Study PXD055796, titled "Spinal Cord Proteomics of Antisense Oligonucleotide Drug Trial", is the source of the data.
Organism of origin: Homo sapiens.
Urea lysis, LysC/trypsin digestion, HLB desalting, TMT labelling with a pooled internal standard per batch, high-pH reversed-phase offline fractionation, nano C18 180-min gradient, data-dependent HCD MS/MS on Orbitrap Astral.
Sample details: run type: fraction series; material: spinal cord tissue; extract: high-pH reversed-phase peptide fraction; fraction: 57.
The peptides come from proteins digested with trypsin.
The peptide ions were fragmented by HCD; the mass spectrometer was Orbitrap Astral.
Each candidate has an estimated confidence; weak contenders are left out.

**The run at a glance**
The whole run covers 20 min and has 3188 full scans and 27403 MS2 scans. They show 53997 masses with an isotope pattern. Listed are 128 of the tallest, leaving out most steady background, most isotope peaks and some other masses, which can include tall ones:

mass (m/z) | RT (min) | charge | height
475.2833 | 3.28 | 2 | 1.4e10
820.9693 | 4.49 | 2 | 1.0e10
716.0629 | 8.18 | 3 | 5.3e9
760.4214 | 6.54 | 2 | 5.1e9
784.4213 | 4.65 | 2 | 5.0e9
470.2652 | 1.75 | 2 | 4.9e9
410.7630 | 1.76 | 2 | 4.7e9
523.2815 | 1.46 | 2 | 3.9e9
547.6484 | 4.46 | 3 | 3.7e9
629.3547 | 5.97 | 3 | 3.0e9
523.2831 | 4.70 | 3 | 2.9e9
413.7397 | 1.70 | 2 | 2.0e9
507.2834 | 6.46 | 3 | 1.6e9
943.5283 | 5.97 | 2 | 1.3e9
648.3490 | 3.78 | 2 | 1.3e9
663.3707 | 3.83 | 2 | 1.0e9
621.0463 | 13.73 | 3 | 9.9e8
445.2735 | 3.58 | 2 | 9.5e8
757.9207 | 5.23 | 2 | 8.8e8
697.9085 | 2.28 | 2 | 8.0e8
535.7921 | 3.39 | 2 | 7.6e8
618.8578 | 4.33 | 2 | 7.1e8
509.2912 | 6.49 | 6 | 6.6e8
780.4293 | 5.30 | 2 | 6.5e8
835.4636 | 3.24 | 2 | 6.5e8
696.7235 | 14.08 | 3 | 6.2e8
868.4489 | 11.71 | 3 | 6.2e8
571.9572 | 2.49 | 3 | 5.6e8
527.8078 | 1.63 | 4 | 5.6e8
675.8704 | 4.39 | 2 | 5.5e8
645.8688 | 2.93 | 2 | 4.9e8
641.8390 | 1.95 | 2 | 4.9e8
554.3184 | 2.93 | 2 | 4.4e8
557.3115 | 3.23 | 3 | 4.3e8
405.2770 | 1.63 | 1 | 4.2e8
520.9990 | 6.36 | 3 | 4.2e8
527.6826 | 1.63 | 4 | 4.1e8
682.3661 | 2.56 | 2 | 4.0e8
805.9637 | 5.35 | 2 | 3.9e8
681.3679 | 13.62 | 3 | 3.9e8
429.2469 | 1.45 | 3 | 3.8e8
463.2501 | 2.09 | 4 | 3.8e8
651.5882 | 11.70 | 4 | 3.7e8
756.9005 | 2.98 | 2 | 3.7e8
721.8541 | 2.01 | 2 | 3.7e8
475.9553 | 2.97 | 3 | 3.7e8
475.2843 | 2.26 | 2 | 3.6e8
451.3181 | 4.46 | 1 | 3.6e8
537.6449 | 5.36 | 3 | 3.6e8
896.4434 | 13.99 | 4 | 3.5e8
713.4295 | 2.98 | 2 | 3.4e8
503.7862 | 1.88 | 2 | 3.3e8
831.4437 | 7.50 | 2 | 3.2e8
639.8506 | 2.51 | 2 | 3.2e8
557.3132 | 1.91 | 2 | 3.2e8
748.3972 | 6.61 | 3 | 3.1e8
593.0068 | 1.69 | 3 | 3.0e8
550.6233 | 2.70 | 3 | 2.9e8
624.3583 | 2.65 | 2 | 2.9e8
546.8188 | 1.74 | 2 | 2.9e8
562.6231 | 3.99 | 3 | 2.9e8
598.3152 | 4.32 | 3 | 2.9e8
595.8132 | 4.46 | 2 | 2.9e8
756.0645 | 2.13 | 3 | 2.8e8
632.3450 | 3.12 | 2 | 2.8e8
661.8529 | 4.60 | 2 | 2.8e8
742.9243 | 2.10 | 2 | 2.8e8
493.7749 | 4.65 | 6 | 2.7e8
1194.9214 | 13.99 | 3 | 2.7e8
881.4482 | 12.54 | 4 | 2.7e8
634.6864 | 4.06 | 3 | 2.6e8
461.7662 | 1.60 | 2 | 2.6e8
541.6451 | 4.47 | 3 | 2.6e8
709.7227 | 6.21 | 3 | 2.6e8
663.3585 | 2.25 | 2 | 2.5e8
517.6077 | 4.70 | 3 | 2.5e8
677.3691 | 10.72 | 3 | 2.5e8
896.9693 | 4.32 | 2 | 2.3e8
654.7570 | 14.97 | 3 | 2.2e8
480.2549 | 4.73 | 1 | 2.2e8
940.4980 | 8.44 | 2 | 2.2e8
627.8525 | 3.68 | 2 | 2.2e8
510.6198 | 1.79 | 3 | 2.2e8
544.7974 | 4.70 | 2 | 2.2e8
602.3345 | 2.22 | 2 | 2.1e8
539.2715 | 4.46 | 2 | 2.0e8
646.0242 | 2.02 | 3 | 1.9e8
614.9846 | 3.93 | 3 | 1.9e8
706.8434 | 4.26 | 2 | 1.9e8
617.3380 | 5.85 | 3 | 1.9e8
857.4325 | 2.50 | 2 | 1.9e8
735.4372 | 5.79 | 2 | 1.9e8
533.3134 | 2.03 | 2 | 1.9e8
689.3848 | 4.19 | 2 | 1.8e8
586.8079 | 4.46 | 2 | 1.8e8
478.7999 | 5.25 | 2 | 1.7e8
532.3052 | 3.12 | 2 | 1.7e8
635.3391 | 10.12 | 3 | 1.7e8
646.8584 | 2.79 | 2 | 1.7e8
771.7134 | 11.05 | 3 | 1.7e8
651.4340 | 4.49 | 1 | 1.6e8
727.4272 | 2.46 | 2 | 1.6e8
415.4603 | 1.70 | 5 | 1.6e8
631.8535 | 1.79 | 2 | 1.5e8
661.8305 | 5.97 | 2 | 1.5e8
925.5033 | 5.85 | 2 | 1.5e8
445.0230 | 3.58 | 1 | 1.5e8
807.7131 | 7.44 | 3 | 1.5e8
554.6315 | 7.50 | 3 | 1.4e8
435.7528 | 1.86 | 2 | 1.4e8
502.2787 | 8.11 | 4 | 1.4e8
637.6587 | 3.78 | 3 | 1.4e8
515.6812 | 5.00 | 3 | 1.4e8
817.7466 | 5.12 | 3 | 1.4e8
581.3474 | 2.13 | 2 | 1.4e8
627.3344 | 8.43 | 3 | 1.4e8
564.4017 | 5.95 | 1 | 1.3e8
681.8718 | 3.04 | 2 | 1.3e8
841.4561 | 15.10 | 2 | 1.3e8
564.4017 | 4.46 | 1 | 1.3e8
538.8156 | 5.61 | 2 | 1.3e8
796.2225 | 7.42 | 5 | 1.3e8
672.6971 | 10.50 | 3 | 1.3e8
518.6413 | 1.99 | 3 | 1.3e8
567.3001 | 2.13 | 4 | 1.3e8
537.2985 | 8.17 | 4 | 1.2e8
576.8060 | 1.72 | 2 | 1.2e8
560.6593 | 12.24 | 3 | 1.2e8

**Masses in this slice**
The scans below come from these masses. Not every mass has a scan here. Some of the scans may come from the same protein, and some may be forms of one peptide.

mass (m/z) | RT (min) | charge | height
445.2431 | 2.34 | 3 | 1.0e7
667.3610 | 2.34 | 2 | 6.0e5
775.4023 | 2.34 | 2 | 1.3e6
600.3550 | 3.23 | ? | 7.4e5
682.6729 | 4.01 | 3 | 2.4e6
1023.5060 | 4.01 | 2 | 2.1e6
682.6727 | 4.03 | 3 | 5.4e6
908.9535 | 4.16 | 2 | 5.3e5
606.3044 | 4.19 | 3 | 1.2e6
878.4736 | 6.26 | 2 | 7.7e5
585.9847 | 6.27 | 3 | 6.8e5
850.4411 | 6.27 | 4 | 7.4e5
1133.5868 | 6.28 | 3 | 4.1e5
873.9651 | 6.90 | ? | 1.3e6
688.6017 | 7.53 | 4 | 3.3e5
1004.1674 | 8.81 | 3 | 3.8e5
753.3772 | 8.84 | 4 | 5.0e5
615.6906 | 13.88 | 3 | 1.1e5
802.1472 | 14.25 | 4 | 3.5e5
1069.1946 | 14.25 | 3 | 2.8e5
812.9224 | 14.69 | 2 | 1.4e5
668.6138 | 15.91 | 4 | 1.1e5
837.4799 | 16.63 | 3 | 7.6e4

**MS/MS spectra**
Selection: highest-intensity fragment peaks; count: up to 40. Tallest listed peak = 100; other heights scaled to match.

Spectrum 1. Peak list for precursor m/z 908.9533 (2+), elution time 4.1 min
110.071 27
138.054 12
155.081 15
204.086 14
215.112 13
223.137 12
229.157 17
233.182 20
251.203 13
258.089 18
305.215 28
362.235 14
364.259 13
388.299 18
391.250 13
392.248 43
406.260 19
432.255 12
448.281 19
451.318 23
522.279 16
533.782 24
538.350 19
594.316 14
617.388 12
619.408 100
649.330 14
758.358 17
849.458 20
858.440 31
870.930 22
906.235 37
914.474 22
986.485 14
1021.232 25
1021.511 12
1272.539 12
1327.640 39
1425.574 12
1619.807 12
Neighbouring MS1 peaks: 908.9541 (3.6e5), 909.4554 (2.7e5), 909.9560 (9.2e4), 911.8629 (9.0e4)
Suggested sequence: (tmtpro)-SPC(cam)FGDDDPAK(tmtpro) (prob. 0.99)
From: Secernin-1 (SCRN1, Q12765)
Labelled peaks:
mz,ion
451.318,y1
619.408,y3
849.458,y5
1021.511,y7
392.248,b1
649.330,b3
305.215,intact tag

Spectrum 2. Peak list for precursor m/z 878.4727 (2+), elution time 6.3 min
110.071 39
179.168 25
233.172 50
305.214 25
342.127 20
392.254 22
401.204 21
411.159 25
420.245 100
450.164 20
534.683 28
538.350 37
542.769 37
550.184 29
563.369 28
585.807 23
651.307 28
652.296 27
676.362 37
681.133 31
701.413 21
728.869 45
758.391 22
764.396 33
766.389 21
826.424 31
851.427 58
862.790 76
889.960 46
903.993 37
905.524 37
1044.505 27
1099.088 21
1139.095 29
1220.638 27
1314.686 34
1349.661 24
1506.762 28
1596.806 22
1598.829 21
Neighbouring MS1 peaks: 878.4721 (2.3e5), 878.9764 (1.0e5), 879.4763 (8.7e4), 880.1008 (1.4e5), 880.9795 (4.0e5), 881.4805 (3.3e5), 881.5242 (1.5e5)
Suggested sequence: (tmtpro)-DC(cam)ALSPDELK(tmtpro) (prob. 0.90)
From: Mitochondrial Rho GTPase 1 (RHOT1, Q8IXI2)
Labelled peaks:
mz,ion
905.524,y5
420.245,b1
651.307,b3
764.396,b4
851.427,b5
392.254,a1
342.127,int. PDE
305.214,intact tag

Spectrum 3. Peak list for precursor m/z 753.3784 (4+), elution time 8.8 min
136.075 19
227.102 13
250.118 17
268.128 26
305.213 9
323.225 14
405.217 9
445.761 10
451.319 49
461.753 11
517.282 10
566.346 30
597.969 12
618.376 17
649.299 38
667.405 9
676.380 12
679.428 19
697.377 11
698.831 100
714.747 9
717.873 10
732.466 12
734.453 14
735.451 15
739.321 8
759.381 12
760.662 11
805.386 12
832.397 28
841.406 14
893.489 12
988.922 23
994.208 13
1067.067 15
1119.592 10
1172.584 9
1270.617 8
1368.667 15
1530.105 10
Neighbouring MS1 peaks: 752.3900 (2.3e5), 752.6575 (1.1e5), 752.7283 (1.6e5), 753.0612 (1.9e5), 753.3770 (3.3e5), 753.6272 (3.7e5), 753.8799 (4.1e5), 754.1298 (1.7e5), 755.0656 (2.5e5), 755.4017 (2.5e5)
Suggested sequence: (tmtpro)-RNEDEEGYVPTSYVEVC(cam)LDK(tmtpro) (prob. 0.90)
From: Formin-binding protein 1 (FNBP1, Q96RU3)
Labelled peaks:
mz,ion
451.319,y1
566.346,y2
679.428,y3
759.381,y10 2+
649.299,b8 2+
698.831,b9 2+
841.406,b12 2+
832.397,b12-H2O 2+
136.075,imm. Y
305.213,intact tag

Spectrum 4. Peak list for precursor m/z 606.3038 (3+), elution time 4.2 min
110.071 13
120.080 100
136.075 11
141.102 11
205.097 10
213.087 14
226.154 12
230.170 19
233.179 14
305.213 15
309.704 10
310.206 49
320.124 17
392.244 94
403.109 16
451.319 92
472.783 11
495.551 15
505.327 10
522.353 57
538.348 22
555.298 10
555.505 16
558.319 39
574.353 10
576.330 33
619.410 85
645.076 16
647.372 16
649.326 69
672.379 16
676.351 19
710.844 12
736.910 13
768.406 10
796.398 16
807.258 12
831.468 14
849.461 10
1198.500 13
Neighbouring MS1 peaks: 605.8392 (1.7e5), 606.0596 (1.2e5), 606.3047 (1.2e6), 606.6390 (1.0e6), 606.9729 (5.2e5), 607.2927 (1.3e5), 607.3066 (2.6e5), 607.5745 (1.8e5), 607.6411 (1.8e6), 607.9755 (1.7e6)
The same neutral mass as scan 1, at another charge and at about the same time. Recurring here: that scan's b1, b3, y1, y3 and y5.
Suggested sequence: (tmtpro)-SPC(cam)FGDDDPAK(tmtpro) (prob. 0.99)
From: Secernin-1 (SCRN1, Q12765)
Labelled peaks:
mz,ion
451.319,y1
522.353,y2
619.410,y3
310.206,y3 2+
849.461,y5
392.244,b1
649.326,b3
796.398,b4
1198.500,b8
505.327,y2-NH3
205.097,int. FG
213.087,int. DP
320.124,int. FGD
403.109,int. GDDD
120.080,imm. F
305.213,intact tag

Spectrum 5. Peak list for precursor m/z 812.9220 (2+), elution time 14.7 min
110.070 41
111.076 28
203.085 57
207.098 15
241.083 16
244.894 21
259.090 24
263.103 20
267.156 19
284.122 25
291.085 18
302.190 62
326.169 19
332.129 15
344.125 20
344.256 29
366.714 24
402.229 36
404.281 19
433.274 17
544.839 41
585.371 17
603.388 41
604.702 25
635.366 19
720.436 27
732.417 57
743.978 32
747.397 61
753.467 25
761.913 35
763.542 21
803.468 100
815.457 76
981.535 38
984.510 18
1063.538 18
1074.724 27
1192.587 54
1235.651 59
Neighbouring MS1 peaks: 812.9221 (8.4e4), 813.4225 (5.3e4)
Suggested sequence: (tmtpro)-QGLEAMEEILTS (prob. 0.99)
From: Secernin-1 (SCRN1, Q12765)
Labelled peaks:
mz,ion
207.098,y2
433.274,b1
603.388,b3
732.417,b4
803.468,b5
1063.538,b7
1192.587,b8
585.371,b3-H2O
332.129,int. EAM

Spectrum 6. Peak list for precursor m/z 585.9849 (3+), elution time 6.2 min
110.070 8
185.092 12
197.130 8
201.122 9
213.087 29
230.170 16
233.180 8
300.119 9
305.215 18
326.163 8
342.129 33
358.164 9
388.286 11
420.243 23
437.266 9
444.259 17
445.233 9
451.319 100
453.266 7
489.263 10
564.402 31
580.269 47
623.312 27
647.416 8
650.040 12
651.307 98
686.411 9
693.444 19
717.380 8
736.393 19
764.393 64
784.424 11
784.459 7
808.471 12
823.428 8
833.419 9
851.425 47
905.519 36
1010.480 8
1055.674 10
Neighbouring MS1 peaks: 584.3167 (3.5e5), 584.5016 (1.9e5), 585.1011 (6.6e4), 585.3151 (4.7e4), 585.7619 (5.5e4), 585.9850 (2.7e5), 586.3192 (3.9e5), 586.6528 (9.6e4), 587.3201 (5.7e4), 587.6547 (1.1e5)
Same neutral mass as scan 2, in a different charge state and at about the same time. Shared peaks include that scan's b1, b3, b4, b5 and y5.
Suggested sequence: (tmtpro)-DC(cam)ALSPDELK(tmtpro) (prob. 0.99)
From: Mitochondrial Rho GTPase 1 (RHOT1, Q8IXI2)
Labelled peaks:
mz,ion
451.319,y1
564.402,y2
693.444,y3
808.471,y4
905.519,y5
453.266,y5 2+
420.243,b1
580.269,b2
651.307,b3
764.393,b4
851.425,b5
444.259,y5-H2O 2+
833.419,b5-H2O
623.312,a3
736.393,a4
823.428,a5
185.092,int. SP
201.122,int. LS
213.087,int. PD
300.119,int. SPD
342.129,int. PDE
305.215,intact tag

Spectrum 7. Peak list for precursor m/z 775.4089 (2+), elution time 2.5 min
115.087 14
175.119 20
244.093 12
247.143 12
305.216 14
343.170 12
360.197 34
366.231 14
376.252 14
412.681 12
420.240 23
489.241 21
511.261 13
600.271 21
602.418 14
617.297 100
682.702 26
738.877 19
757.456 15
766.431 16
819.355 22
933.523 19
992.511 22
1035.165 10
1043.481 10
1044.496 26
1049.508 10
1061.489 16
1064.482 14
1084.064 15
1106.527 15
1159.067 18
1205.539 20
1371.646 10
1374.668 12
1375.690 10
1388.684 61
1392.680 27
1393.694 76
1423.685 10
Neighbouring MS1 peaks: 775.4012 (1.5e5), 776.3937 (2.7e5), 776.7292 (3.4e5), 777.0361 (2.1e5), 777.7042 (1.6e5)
Suggested sequence: (tmtpro)-AIIESDQEQGR (prob. 0.99)
From: Secernin-1 (SCRN1, Q12765)
Labelled peaks:
mz,ion
175.119,y1
360.197,y3
489.241,y4
617.297,y5
819.355,y7
1061.489,y9
376.252,b1
602.418,b3
933.523,b6
1375.690,b10
343.170,y3-NH3
600.271,y5-NH3
1043.481,y9-H2O
305.216,intact tag

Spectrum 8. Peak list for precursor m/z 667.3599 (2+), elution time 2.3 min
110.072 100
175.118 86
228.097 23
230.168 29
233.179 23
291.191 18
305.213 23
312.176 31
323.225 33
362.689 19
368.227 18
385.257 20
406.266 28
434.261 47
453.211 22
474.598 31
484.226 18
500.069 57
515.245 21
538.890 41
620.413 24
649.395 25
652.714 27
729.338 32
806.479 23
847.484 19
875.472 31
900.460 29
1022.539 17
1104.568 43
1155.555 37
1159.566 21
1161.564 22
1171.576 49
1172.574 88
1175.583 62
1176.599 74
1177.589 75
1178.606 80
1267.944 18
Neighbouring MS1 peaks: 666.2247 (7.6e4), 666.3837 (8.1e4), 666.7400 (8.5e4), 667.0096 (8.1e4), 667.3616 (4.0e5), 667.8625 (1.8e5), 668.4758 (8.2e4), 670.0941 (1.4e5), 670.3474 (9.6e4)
Suggested sequence: (tmtpro)-EELAQFHR (prob. 0.95)
From: NADPH--cytochrome P450 reductase (POR, P16435)
Labelled peaks:
mz,ion
175.118,y1
312.176,y2
900.460,y7
875.472,b5
1022.539,b6
847.484,a5
484.226,int. AQFH
110.072,imm. H
305.213,intact tag

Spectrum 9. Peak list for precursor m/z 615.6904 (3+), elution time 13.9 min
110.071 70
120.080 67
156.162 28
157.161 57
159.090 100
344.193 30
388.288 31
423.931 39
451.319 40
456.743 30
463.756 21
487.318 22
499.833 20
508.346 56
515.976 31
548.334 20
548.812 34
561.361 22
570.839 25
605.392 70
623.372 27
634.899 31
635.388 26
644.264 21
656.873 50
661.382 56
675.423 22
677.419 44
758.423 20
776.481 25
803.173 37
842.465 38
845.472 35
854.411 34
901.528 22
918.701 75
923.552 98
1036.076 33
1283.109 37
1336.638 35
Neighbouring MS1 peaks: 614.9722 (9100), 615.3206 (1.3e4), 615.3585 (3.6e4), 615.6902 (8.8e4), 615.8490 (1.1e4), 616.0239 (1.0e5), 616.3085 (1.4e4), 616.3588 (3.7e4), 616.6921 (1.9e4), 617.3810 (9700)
Suggested sequence: (tmtpro)-SLTAVFMWPGK(tmtpro) (prob. 0.99)
From: Equilibrative nucleoside transporter 1 (SLC29A1, Q99808)
Labelled peaks:
mz,ion
451.319,y1
508.346,y2
605.392,y3
677.419,b4
776.481,b5
923.552,b6
487.318,b2-H2O
120.080,imm. F
159.090,imm. W

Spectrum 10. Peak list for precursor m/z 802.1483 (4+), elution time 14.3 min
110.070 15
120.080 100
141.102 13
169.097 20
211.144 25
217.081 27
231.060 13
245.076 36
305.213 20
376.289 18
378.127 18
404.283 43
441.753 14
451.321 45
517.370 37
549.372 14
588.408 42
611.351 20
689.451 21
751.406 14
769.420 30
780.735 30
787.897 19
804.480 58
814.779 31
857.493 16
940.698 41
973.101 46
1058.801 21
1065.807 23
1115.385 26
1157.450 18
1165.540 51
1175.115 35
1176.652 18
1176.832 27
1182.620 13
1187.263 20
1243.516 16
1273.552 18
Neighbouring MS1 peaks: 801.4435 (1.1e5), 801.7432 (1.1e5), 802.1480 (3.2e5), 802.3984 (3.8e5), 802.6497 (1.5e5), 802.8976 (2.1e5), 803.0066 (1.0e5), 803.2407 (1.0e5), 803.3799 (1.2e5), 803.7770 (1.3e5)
Suggested sequence: (tmtpro)-VLATDFDDEFDDEEPLPAIGTC(cam)K(tmtpro) (prob. 0.90)
From: Formin-binding protein 1 (FNBP1, Q96RU3)
Labelled peaks:
mz,ion
451.321,y1
611.351,y2
769.420,y4
441.753,y5 2+
404.283,b1
517.370,b2
588.408,b3
689.451,b4
804.480,b5
751.406,y4-H2O
376.289,a1
378.127,int. DFD
120.080,imm. F
305.213,intact tag

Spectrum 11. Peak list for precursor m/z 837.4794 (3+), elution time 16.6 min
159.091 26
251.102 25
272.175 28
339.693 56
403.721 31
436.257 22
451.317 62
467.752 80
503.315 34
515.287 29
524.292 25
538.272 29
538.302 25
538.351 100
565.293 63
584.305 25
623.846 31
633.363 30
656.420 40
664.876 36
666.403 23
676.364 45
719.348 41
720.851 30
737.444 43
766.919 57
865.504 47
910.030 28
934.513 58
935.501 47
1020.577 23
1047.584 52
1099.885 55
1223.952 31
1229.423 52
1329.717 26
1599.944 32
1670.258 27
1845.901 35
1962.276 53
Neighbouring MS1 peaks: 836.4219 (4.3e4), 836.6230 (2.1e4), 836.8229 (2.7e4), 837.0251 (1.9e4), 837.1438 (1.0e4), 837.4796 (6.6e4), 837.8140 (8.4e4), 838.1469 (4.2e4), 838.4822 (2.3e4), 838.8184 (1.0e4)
Suggested sequence: (tmtpro)-MELQQLISVWIQAQSK(tmtpro) (prob. 0.99)
From: Alpha-catulin (CTNNAL1, Q9UBT7)
Labelled peaks:
mz,ion
451.317,y1
538.351,y2
666.403,y3
737.444,y4
865.504,y5
436.257,b1
565.293,b2
934.513,b5
1047.584,b6
1329.717,b9-NH3
159.091,imm. W

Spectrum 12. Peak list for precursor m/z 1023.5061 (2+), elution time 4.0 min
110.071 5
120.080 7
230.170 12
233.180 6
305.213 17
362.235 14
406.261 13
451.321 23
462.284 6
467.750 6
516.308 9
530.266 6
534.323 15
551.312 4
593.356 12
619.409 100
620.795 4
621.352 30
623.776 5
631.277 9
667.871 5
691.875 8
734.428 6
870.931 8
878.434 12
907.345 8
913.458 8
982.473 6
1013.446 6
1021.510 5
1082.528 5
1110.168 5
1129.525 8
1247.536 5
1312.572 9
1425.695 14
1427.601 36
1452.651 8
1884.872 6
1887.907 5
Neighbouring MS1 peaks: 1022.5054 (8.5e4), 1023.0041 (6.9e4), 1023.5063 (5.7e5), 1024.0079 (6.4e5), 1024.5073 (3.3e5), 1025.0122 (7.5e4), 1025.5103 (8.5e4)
Compared with scan 1, the neutral mass is about 229.11 Da heavier. Shared peaks include that scan's y1, y3 and y7. Shifted by that mass: that scan's b1 to 621.352 (b3 here), b3 to 878.434 (b5 here).
Suggested sequence: (tmtpro)-TQSPC(cam)FGDDDPAK(tmtpro) (prob. 0.99)
From: Secernin-1 (SCRN1, Q12765)
Labelled peaks:
mz,ion
451.321,y1
619.409,y3
734.428,y4
1021.510,y7
406.261,b1
534.323,b2
621.352,b3
878.434,b5
1082.528,b7
1312.572,b9
1427.601,b10
516.308,b2-H2O
593.356,a3
120.080,imm. F
305.213,intact tag

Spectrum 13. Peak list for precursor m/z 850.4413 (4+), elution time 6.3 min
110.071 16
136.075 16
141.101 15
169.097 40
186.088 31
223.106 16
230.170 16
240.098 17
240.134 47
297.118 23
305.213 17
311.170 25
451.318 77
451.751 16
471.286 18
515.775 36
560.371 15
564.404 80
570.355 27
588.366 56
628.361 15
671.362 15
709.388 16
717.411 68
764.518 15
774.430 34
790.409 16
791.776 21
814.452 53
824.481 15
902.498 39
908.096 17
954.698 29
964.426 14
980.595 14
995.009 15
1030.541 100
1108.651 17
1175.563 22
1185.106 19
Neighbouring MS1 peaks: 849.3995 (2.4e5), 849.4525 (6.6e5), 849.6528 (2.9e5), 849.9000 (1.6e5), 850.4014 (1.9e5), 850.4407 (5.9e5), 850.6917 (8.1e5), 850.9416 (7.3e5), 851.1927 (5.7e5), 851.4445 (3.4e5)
Suggested sequence: (tmtpro)-PSVEGQQPAAAAAC(cam)EPVDHAQSESILK(tmtpro) (prob. 0.90)
From: Inverted formin-2 (INF2, Q27J81)
Labelled peaks:
mz,ion
451.318,y1
564.404,y2
764.518,y4
980.595,y6
1108.651,y7
814.452,y12 2+
1185.106,y20 2+
790.409,y20 3+
588.366,b3
717.411,b4
774.430,b5
902.498,b6
1030.541,b7
471.286,b2-H2O
570.355,b3-H2O
560.371,a3
141.101,int. PA-CO
169.097,int. PA
186.088,int. GQ
240.134,int. PAA
311.170,int. PAAA
110.071,imm. H
305.213,intact tag

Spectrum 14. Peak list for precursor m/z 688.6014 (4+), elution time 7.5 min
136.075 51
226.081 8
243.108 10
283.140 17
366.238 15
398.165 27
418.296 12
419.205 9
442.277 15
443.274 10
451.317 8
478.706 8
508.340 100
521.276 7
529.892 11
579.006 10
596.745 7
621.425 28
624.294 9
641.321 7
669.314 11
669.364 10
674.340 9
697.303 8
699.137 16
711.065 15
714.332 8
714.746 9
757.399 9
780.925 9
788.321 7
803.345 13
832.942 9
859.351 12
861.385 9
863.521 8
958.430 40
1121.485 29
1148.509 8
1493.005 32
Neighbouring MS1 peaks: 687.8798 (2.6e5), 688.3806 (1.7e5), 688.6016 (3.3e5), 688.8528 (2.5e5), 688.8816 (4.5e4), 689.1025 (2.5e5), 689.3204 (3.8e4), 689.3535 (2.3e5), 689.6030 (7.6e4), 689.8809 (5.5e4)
Suggested sequence: YESGDHVAVYPANDSALVNQLGK(tmtpro) (prob. 0.90)
From: NADPH--cytochrome P450 reductase (POR, P16435)
Labelled peaks:
mz,ion
451.317,y1
508.340,y2
621.425,y3
863.521,y5
788.321,b7
859.351,b8
958.430,b9
1121.485,b10
803.345,b15 2+
243.108,int. NQ
283.140,int. PAN
398.165,int. PAND
136.075,imm. Y

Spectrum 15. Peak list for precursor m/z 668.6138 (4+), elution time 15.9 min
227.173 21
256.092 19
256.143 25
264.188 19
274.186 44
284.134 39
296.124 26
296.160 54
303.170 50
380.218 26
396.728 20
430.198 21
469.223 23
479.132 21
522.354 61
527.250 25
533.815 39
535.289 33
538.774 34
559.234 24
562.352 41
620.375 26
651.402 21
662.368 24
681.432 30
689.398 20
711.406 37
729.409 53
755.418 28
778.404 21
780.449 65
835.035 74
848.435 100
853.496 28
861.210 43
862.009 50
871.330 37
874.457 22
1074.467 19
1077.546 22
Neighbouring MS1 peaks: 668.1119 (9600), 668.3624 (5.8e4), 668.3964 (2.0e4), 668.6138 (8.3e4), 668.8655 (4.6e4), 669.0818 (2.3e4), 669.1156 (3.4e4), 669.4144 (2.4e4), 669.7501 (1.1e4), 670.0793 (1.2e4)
Suggested sequence: (tmtpro)-DLEDADLLIQLEAFEEAK(tmtpro) selected as M+1 (prob. 0.85); or something else (prob. 0.15)
From: Inverted formin-2 (INF2, Q27J81)
Labelled peaks:
mz,ion
522.354,y2
651.402,y3
780.449,y4
535.289,y16 4+
662.368,b3
848.435,b5

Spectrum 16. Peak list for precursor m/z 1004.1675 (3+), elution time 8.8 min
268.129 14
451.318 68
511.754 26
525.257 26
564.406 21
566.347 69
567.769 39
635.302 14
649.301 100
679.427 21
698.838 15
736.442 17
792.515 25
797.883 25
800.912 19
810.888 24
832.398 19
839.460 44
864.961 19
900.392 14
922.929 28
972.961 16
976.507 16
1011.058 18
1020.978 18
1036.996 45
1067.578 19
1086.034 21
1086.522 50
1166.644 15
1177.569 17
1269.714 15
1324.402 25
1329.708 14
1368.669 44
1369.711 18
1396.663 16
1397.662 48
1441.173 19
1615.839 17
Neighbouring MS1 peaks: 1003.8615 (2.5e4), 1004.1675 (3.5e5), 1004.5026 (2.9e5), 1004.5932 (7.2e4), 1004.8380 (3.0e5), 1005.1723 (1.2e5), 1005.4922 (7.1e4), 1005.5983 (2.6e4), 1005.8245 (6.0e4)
Same neutral mass as scan 3, at another charge and at about the same time. Shared peaks include that scan's b8 2+, b9 2+, y1, y2 and y3.
Suggested sequence: (tmtpro)-RNEDEEGYVPTSYVEVC(cam)LDK(tmtpro) (prob. 0.99)
From: Formin-binding protein 1 (FNBP1, Q96RU3)
Labelled peaks:
mz,ion
451.318,y1
566.347,y2
679.427,y3
839.460,y4
1067.578,y6
1166.644,y7
1329.708,y8
567.769,b7 2+
649.301,b8 2+
1396.663,b9
698.838,b9 2+
797.883,b11 2+
922.929,b13 2+
1036.996,b15 2+
1086.522,b16 2+
832.398,b12-H2O 2+
1368.669,a9

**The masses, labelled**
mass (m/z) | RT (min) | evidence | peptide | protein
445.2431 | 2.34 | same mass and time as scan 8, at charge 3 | (tmtpro)-EELAQFHR | POR
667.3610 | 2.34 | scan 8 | (tmtpro)-EELAQFHR | POR
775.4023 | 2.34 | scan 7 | (tmtpro)-AIIESDQEQGR | SCRN1
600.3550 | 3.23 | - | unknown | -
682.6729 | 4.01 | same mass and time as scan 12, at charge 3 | (tmtpro)-TQSPC(cam)FGDDDPAK(tmtpro) | SCRN1
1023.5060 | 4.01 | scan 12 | (tmtpro)-TQSPC(cam)FGDDDPAK(tmtpro) | SCRN1
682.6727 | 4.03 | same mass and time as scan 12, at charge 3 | (tmtpro)-TQSPC(cam)FGDDDPAK(tmtpro) | SCRN1
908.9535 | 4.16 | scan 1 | (tmtpro)-SPC(cam)FGDDDPAK(tmtpro) | SCRN1
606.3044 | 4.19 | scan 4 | (tmtpro)-SPC(cam)FGDDDPAK(tmtpro) | SCRN1
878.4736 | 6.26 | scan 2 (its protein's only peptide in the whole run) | (tmtpro)-DC(cam)ALSPDELK(tmtpro) | RHOT1 (rests on one peptide)
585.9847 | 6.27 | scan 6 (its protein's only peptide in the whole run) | (tmtpro)-DC(cam)ALSPDELK(tmtpro) | RHOT1 (rests on one peptide)
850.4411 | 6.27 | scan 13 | (tmtpro)-PSVEGQQPAAAAAC(cam)EPVDHAQSESILK(tmtpro) | INF2
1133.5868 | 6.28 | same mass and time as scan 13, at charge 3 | (tmtpro)-PSVEGQQPAAAAAC(cam)EPVDHAQSESILK(tmtpro) | INF2
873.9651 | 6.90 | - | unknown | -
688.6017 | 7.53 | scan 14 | YESGDHVAVYPANDSALVNQLGK(tmtpro) | POR
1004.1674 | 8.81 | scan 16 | (tmtpro)-RNEDEEGYVPTSYVEVC(cam)LDK(tmtpro) | FNBP1
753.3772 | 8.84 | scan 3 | (tmtpro)-RNEDEEGYVPTSYVEVC(cam)LDK(tmtpro) | FNBP1
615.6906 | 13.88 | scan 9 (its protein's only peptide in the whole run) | (tmtpro)-SLTAVFMWPGK(tmtpro) | SLC29A1 (rests on one peptide)
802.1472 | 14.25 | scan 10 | (tmtpro)-VLATDFDDEFDDEEPLPAIGTC(cam)K(tmtpro) | FNBP1
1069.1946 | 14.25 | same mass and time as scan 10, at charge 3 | (tmtpro)-VLATDFDDEFDDEEPLPAIGTC(cam)K(tmtpro) | FNBP1
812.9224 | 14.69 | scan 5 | (tmtpro)-QGLEAMEEILTS | SCRN1
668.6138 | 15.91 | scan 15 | (tmtpro)-DLEDADLLIQLEAFEEAK(tmtpro) selected as M+1 | INF2
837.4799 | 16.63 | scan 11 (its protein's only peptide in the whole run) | (tmtpro)-MELQQLISVWIQAQSK(tmtpro) | CTNNAL1 (rests on one peptide)

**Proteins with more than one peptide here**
- Scans 1, 4, 5, 7 and 12: 4 peptides of Secernin-1 (SCRN1, Q12765). These scans cover residues 320-332, 356-366 and 378-389 of its 414 residues.
- Scans 3, 10 and 16: 2 peptides of Formin-binding protein 1 (FNBP1, Q96RU3). These scans cover residues 534-556 and 593-612 of its 617 residues.
- Scans 8 and 14: 2 peptides of NADPH--cytochrome P450 reductase (POR, P16435). These scans cover residues 314-336 and 577-584 of its 677 residues.
- Scans 13 and 15: 2 peptides of Inverted formin-2 (INF2, Q27J81). These scans cover residues 235-252 and 381-407 of its 1249 residues.